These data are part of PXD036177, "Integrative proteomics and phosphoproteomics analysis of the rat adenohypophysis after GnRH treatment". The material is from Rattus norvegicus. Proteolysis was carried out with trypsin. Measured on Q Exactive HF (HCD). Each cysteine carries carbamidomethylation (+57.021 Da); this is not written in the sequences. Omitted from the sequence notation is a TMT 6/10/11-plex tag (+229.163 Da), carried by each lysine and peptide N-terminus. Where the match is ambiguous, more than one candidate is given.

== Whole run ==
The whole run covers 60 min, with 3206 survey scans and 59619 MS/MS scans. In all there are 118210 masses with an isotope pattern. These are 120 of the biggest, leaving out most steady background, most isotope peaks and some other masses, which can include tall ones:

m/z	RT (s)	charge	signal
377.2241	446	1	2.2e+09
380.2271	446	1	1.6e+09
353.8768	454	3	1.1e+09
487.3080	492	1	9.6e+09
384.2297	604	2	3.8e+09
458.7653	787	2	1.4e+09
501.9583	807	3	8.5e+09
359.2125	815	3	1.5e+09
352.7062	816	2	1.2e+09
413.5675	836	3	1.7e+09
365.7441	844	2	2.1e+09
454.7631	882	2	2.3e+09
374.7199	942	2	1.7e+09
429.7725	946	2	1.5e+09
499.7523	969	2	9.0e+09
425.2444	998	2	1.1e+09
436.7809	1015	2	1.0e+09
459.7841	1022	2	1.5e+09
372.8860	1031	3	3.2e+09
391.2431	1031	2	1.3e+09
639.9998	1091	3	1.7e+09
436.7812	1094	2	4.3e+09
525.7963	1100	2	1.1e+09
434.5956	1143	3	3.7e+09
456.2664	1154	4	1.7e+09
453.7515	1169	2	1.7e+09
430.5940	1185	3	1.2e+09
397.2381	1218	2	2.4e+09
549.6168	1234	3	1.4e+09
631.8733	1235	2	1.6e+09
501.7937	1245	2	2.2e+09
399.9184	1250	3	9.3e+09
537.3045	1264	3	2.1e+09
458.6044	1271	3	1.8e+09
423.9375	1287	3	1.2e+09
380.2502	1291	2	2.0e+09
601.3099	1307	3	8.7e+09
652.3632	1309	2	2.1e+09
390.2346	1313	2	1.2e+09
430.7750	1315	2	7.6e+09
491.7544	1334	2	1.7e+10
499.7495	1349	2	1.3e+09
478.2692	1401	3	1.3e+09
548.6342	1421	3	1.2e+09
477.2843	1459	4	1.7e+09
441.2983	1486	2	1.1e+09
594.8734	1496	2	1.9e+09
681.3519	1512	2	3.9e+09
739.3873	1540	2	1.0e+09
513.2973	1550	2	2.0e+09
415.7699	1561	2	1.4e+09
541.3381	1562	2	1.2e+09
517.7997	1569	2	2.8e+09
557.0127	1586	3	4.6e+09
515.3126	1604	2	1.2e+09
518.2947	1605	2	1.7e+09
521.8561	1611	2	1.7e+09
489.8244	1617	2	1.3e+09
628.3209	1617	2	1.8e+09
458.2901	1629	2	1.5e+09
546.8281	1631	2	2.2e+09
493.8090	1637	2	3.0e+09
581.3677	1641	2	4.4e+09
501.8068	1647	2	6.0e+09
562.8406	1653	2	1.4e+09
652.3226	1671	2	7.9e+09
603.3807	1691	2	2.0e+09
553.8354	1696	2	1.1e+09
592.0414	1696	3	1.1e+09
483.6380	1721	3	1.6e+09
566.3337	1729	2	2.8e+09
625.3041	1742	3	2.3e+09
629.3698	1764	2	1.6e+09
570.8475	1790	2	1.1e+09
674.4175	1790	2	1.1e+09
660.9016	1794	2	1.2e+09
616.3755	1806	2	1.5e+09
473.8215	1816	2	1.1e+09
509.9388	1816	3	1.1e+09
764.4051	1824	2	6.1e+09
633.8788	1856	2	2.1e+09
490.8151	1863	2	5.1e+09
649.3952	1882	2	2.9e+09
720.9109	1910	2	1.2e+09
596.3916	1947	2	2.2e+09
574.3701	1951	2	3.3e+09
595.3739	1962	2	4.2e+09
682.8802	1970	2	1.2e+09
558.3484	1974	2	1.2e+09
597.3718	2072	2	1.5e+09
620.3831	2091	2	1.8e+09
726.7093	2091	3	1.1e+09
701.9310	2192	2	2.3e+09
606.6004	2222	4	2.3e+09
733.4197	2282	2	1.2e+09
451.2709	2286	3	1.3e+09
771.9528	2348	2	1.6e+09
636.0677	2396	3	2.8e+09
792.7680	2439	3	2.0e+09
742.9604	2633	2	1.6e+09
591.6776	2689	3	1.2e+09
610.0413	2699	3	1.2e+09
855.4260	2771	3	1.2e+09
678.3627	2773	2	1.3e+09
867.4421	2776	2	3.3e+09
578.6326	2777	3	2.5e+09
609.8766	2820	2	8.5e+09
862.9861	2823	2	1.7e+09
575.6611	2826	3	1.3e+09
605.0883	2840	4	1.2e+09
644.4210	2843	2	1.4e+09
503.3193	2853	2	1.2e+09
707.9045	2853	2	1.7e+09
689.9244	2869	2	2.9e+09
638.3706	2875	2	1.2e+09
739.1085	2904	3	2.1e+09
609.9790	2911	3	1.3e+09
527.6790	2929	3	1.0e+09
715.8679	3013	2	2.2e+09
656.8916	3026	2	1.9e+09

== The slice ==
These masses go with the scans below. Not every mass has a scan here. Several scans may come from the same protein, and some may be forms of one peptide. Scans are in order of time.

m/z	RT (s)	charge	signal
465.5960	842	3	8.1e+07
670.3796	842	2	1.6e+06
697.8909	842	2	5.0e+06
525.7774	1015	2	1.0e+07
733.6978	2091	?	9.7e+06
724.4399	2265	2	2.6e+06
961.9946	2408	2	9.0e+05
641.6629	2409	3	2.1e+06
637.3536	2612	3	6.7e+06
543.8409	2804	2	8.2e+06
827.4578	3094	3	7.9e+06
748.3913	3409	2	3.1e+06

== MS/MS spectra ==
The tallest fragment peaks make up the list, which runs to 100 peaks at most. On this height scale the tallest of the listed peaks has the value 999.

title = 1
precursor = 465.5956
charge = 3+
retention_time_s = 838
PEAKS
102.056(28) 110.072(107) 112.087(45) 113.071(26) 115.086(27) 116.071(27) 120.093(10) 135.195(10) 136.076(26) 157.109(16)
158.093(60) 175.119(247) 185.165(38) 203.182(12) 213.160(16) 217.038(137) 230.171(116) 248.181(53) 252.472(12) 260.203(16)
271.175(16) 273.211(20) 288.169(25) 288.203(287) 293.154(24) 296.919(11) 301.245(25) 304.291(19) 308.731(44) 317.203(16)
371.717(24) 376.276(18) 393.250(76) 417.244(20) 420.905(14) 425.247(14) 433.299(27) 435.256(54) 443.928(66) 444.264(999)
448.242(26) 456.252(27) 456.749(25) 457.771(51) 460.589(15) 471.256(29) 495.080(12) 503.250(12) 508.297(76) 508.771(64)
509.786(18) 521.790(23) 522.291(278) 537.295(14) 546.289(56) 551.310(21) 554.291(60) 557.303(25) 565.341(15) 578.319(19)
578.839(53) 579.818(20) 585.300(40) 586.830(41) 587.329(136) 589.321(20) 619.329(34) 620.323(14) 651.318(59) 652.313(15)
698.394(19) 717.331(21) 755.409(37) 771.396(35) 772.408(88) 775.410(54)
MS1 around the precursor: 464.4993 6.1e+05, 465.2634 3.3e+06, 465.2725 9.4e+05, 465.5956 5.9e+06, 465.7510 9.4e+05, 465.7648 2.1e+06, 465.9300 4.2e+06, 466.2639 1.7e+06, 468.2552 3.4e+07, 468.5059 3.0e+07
What it could be:
1. M[+15.9949]KDEELR (0.98)
Protein: Septin-5 (Septin5, Q9JJM9)
Peak identities: 444.264 = precursor-CH4SO(3+) | 288.203 = y2 | 175.119 = y1 | 230.171 = tag ion | 158.093 = y1-NH3 | 554.291 = b5(2+) | 546.289 = y4 | 112.087 = imm. R-NH3 | 102.056 = imm. E | 417.244 = y3 | 509.786 = y6(2+) | 271.175 = y2-NH3 | 157.109 = y1-H2O | 425.247 = b3(2+)

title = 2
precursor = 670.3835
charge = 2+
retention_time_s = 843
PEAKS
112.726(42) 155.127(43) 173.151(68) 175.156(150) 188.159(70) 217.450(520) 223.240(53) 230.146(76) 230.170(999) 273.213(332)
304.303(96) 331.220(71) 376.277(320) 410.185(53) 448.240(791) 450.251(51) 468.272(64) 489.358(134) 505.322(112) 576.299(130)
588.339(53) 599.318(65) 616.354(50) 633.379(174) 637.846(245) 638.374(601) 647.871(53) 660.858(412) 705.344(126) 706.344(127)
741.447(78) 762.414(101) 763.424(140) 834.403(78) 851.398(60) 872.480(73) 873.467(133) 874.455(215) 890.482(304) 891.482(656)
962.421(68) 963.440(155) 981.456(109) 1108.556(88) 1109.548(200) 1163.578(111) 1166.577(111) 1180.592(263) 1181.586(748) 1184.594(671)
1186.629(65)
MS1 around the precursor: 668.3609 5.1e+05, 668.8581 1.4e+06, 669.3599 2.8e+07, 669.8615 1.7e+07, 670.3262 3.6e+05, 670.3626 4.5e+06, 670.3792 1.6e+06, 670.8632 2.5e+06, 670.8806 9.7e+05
What it could be:
1. THMHDLK (0.90)
Protein: Septin-5 (Septin5, Q9JJM9)
Peak identities: 230.170 = tag ion | 376.277 = y1 | 489.358 = y2 | 741.447 = y4 | 872.480 = y5 | 331.220 = b1 | 599.318 = b3 | 468.272 = b2 | 851.398 = b5

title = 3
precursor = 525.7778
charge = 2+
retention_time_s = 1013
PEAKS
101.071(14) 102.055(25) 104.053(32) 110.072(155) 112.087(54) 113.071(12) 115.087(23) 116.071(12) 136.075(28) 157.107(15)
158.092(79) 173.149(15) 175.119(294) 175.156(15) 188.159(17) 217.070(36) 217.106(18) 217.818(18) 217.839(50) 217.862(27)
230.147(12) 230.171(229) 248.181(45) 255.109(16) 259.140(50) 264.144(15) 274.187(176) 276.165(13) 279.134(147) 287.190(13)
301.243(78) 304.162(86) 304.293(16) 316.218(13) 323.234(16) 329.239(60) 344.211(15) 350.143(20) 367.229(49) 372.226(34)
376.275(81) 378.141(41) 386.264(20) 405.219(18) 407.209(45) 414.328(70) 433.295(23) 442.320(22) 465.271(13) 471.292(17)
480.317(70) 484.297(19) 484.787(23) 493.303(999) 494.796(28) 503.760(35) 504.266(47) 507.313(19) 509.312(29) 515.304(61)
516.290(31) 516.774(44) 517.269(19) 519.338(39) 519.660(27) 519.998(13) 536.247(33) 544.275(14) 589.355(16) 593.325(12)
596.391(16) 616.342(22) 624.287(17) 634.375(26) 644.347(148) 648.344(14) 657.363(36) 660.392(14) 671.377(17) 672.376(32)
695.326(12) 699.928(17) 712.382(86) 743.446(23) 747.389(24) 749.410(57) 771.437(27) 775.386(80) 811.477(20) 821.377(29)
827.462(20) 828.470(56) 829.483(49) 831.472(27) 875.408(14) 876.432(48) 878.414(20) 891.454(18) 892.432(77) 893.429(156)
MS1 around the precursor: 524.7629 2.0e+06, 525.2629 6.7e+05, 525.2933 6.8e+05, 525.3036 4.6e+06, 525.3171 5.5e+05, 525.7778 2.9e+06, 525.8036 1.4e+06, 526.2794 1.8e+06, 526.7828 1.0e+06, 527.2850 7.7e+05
What it could be:
1. GVEEMTR (0.99)
Protein: DnaJ homolog subfamily C member 16 (Dnajc16, Q5FVM7)
Peak identities: 175.119 = y1 | 230.171 = tag ion | 644.347 = b4 | 775.386 = b5 | 158.092 = y1-NH3 | 515.304 = b3 | 112.087 = imm. R-NH3 | 259.140 = y2-NH3 | 876.432 = b6 | 407.209 = y3 | 516.774 = precursor-H2O(2+) | 536.247 = y4 | 104.053 = imm. M | 102.055 = imm. E | 747.389 = a5 | 386.264 = b2 | 517.269 = precursor-NH3(2+) | 157.107 = y1-H2O | 287.190 = b1 | 276.165 = y2

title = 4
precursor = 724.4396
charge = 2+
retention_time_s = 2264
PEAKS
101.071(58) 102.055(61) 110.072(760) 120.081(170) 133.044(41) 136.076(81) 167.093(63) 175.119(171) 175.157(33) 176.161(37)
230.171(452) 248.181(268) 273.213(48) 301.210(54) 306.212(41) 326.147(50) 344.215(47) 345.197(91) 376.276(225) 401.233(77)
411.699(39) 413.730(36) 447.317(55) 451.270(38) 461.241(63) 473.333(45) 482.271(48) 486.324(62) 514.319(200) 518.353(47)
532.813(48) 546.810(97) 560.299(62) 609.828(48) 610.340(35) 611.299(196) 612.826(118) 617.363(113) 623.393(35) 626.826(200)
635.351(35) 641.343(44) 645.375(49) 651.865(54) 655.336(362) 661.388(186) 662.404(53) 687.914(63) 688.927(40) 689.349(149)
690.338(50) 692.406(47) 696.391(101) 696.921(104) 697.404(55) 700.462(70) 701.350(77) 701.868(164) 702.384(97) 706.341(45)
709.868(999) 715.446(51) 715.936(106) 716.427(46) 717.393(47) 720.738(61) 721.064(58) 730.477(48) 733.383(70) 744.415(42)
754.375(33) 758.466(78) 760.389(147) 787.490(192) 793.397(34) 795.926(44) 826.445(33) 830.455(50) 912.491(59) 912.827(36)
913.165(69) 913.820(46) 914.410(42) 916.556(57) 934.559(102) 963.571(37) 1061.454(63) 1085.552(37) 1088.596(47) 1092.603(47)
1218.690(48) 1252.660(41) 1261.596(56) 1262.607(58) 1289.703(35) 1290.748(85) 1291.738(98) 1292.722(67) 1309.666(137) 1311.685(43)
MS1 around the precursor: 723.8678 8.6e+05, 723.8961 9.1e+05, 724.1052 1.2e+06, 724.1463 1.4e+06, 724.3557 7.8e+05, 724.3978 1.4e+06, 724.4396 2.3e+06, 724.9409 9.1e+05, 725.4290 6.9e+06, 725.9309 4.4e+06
What it could be:
1. NGIFPATAAK (0.99)
Protein: ADP-ribosylation factor-like protein 6-interacting protein 6 (Arl6ip6, Q68FV2)
Peak identities: 230.171 = tag ion | 376.276 = y1 | 514.319 = b3 | 787.490 = y6 | 661.388 = b4 | 120.081 = imm. F | 715.936 = precursor-NH3(2+) | 934.559 = y7 | 401.233 = b2 | 486.324 = a3 | 916.556 = y7-H2O | 447.317 = y2 | 715.446 = precursor-H2O(2+) | 518.353 = y3 | 344.215 = b1

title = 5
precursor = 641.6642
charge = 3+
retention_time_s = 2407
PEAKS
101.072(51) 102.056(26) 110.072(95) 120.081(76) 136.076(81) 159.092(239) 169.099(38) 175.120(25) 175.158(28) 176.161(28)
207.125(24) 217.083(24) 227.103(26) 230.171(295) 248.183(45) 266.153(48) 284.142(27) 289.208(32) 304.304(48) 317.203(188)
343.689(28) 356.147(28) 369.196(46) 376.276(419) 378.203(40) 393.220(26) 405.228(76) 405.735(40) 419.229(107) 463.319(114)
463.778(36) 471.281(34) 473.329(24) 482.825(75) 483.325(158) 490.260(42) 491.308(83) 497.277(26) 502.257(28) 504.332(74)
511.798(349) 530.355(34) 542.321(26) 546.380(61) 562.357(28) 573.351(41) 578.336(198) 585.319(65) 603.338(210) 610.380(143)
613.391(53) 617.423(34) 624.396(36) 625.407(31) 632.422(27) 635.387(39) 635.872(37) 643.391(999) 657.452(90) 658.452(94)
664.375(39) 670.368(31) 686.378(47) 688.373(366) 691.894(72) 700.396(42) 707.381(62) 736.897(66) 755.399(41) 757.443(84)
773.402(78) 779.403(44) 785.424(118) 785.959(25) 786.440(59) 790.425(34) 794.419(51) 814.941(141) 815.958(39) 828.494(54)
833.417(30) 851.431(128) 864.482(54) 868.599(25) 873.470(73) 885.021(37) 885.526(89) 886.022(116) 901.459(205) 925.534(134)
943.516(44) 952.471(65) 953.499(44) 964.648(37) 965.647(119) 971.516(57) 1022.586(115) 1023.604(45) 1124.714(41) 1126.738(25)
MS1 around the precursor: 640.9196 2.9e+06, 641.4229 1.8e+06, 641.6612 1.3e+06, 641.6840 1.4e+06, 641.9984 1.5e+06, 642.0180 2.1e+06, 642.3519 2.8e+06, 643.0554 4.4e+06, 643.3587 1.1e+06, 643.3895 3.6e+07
What it could be:
1. TLEDPWTGSESDK (0.99)
Protein: DnaJ homolog subfamily C member 16 (Dnajc16, Q5FVM7)
Peak identities: 376.276 = y1 | 688.373 = b4 | 230.171 = tag ion | 159.092 = imm. W | 578.336 = y3 | 851.431 = y6 | 785.424 = b5 | 491.308 = y2 | 952.471 = y7 | 707.381 = y4 | 971.516 = b6 | 794.419 = y5 | 943.516 = a6 | 953.499 = b6-H2O | 573.351 = b3 | 670.368 = b4-H2O | 833.417 = y6-H2O | 102.056 = imm. E

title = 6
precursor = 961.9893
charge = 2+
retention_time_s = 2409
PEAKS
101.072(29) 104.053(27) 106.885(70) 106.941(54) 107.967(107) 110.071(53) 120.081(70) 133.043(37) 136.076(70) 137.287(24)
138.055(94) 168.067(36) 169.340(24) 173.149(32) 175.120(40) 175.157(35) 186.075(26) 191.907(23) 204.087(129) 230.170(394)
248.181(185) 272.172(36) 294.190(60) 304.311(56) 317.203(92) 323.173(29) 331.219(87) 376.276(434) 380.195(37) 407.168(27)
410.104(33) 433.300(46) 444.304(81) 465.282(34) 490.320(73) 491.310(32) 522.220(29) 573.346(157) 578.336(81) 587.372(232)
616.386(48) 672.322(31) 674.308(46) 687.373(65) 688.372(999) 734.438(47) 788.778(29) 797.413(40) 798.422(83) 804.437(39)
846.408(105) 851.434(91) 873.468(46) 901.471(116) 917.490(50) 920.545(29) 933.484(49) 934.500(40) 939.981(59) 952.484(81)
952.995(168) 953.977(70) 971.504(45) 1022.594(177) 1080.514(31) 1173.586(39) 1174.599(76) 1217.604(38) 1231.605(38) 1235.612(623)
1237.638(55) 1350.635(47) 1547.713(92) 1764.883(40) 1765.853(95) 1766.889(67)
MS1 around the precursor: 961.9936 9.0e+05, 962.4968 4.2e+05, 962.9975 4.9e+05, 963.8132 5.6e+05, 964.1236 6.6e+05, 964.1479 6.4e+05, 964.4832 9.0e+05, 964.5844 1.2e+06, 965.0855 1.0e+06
Same neutral mass as scan 5, at another charge and at about the same time. The peaks in common include scan 5's b3, b4, b6, y1, y2, y3, y6 and y7.
What it could be:
1. TLEDPWTGSESDK (0.99)
Protein: DnaJ homolog subfamily C member 16 (Dnajc16, Q5FVM7)
Peak identities: 688.372 = b4 | 1235.612 = y9 | 376.276 = y1 | 230.170 = tag ion | 952.995 = precursor-H2O(2+) | 573.346 = b3 | 1547.713 = b12 | 851.434 = y6 | 331.219 = b1 | 578.336 = y3 | 952.484 = y7 | 444.304 = b2 | 1350.635 = y10 | 971.504 = b6 | 1217.604 = y9-H2O | 491.310 = y2

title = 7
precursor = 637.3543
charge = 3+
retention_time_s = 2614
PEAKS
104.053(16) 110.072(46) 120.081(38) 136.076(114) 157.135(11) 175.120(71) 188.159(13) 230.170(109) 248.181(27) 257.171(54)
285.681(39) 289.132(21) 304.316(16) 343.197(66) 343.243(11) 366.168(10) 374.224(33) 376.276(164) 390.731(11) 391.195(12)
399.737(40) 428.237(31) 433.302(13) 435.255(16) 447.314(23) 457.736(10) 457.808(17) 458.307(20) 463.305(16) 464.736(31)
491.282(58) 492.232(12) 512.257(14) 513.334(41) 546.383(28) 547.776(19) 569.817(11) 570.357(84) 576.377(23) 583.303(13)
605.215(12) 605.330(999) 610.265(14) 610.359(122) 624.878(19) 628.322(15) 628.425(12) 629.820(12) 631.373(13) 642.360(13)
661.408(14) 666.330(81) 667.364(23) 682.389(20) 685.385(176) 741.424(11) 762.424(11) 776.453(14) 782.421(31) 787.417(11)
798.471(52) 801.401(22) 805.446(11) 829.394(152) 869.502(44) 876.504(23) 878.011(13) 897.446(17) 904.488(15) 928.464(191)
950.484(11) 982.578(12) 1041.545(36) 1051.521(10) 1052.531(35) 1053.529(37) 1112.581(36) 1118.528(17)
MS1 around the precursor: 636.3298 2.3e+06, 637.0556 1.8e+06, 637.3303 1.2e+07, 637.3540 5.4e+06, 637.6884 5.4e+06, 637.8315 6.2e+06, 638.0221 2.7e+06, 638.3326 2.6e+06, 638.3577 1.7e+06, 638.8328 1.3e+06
What it could be:
1. DYTGYVLALN[+0.9840]GHK (0.99)
Protein: DnaJ homolog subfamily C member 16 (Dnajc16, Q5FVM7)
Peak identities: 928.464 = b6 | 685.385 = y4 | 376.276 = y1 | 829.394 = b5 | 136.076 = imm. Y | 230.170 = tag ion | 570.357 = y3 | 666.330 = b4 | 343.197 = y4(2+) | 257.171 = y2(2+) | 798.471 = y5 | 110.072 = imm. H | 869.502 = y6 | 513.334 = y2 | 399.737 = y5(2+) | 285.681 = y3(2+) | 1112.581 = b8 | 1041.545 = b7 | 801.401 = a5 | 435.255 = y6(2+)

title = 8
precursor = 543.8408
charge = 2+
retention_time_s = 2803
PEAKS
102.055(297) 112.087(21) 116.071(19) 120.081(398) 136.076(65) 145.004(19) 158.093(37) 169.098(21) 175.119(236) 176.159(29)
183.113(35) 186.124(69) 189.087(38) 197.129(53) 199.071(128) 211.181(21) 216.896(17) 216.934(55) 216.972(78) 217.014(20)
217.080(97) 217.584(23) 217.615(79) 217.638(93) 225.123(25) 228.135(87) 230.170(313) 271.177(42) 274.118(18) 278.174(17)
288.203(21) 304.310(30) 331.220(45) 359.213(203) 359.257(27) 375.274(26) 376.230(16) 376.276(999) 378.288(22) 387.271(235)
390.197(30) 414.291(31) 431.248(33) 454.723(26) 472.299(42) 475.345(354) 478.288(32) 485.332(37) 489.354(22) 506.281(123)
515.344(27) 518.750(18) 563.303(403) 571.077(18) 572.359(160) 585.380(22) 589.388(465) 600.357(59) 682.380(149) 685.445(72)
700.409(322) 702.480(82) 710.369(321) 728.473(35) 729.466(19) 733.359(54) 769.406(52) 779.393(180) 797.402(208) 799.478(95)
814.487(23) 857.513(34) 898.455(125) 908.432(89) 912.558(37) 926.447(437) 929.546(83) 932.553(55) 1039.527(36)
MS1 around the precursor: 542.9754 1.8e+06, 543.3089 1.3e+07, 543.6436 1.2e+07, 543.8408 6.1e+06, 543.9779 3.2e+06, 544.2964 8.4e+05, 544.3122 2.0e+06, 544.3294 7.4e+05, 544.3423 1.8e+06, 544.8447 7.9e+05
What it could be:
1. ELLDVLR (0.95)
Protein: Mitogen-activated protein kinase kinase kinase 4 (Map3k4, A0A8I5ZUS1)
Peak identities: 700.409 = b4 | 230.170 = tag ion | 102.055 = imm. E | 175.119 = y1 | 387.271 = y3 | 359.213 = b1 | 799.478 = b5 | 331.220 = a1 | 472.299 = b2 | 271.177 = y2-NH3 | 158.093 = y1-NH3 | 912.558 = b6 | 728.473 = y6 | 585.380 = b3 | 112.087 = imm. R-NH3 | 288.203 = y2

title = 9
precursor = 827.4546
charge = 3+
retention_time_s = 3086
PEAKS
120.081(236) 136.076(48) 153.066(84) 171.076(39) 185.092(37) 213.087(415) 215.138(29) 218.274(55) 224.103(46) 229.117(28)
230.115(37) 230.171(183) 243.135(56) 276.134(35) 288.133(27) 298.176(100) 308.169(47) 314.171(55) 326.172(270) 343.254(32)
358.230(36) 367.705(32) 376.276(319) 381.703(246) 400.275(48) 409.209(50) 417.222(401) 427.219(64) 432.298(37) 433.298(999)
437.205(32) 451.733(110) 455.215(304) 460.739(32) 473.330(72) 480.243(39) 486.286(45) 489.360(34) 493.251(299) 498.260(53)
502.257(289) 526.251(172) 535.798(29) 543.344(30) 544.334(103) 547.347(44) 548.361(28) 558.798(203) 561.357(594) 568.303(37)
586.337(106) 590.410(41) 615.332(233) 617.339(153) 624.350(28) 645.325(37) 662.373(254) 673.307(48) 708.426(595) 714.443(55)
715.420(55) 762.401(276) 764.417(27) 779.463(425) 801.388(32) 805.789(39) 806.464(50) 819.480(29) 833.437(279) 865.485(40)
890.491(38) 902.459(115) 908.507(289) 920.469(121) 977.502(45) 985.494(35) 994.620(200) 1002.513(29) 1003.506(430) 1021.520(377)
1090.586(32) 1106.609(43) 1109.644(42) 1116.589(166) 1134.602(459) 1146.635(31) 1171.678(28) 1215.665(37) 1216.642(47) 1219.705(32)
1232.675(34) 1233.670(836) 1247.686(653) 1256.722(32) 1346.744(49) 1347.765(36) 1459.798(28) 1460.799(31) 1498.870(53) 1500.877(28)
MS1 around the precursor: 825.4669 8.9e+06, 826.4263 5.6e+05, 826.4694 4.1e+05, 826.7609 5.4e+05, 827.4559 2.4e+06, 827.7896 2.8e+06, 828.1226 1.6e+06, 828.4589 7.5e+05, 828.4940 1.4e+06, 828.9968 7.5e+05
What it could be:
1. QQEFASTLLPDIEAFQGK (0.99)
Protein: DnaJ homolog subfamily C member 16 (Dnajc16, Q5FVM7)
Peak identities: 433.298 = y2 | 1233.670 = y9 | 1247.686 = b9 | 708.426 = y4 | 561.357 = y3 | 1134.602 = b8 | 1003.506 = b7-H2O | 779.463 = y5 | 213.087 = internal PD | 1021.520 = b7 | 376.276 = y1 | 455.215 = internal PDIE | 908.507 = y6 | 833.437 = b5 | 762.401 = b4 | 326.172 = internal LPD | 120.081 = imm. F | 615.332 = b3 | 230.171 = tag ion | 526.251 = internal PDIEA | 1116.589 = b8-H2O | 617.339 = y9(2+) | 920.469 = b6 | 902.459 = b6-H2O | 544.334 = y3-NH3 | 243.135 = internal IE | 314.171 = internal IEA | 1346.744 = y10 | 1216.642 = y9-NH3 | 486.286 = b2 | 1106.609 = a8 | 890.491 = y6-H2O | 185.092 = internal PD-CO | 1215.665 = y9-H2O | 358.230 = b1 | 276.134 = internal FQ | 543.344 = y3-H2O | 215.138 = internal TL | 229.117 = internal DI

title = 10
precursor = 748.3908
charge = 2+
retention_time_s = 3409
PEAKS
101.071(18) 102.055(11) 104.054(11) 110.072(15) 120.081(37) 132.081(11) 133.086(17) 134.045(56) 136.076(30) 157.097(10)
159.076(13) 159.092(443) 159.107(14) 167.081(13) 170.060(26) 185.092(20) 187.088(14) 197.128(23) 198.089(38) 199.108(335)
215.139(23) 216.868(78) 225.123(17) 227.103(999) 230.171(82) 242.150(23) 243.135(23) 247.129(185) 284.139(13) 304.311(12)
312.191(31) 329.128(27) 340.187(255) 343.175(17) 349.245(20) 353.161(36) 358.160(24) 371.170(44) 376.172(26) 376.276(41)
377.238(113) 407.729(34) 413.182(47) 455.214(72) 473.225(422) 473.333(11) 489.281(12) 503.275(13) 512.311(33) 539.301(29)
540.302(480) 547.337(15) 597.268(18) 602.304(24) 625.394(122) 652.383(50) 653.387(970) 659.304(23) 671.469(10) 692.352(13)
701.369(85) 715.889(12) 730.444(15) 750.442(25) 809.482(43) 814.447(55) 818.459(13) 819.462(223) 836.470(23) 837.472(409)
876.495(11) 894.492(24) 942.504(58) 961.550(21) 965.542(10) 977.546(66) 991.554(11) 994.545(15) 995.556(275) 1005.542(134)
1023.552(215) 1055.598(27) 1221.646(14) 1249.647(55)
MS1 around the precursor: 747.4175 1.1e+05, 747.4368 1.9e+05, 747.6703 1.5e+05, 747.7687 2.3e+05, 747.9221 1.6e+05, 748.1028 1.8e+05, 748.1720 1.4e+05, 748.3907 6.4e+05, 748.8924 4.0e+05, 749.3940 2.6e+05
What it could be:
1. FYIPSWPELD (0.99)
Protein: DnaJ homolog subfamily C member 16 (Dnajc16, Q5FVM7)
Peak identities: 227.103 = internal PE | 653.387 = b3 | 540.302 = b2 | 159.092 = imm. W | 473.225 = y4 | 837.472 = b5 | 199.108 = internal PE-CO | 995.556 = a6 | 340.187 = internal PEL | 819.462 = b5-H2O | 1023.552 = b6 | 247.129 = y2 | 1005.542 = b6-H2O | 625.394 = a3 | 377.238 = b1 | 230.171 = tag ion | 455.214 = y4-H2O | 134.045 = y1 | 1249.647 = b8 | 413.182 = internal WPE | 371.170 = internal PSW | 809.482 = a5 | 120.081 = imm. F | 353.161 = internal PSW-H2O | 512.311 = a2 | 136.076 = imm. Y | 376.172 = y3 | 750.442 = b4 | 358.160 = y3-H2O | 659.304 = y5 | 215.139 = internal EL-CO | 243.135 = internal EL | 185.092 = internal PS | 349.245 = a1 | 597.268 = internal PSWPE | 225.123 = internal EL-H2O | 1221.646 = a8 | 284.139 = internal WP | 167.081 = internal PS-H2O | 102.055 = imm. E | 157.097 = internal PS-CO

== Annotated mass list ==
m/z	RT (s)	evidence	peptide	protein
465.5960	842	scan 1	M[+15.9949]KDEELR	Septin5
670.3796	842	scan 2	THMHDLK	Septin5
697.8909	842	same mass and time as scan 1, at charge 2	M[+15.9949]KDEELR	Septin5
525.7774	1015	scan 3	GVEEMTR	Dnajc16
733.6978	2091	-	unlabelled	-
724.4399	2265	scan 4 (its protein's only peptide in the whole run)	NGIFPATAAK	Arl6ip6 (rests on one peptide)
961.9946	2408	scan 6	TLEDPWTGSESDK	Dnajc16
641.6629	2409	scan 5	TLEDPWTGSESDK	Dnajc16
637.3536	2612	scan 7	DYTGYVLALN[+0.9840]GHK	Dnajc16
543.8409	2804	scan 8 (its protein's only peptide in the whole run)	ELLDVLR	Map3k4 (rests on one peptide)
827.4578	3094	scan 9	QQEFASTLLPDIEAFQGK	Dnajc16
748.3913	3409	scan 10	FYIPSWPELD	Dnajc16

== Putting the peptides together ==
- Scans 1 and 2: 2 peptides of Septin-5 (Septin5, Q9JJM9). These scans cover residues 290-296 and 347-353 of its 369 residues.
- Scans 3, 5, 6, 7, 9 and 10: 5 peptides of DnaJ homolog subfamily C member 16 (Dnajc16, Q5FVM7). These scans cover residues 306-312, 424-441, 460-472, 690-702 and 762-771 of its 771 residues.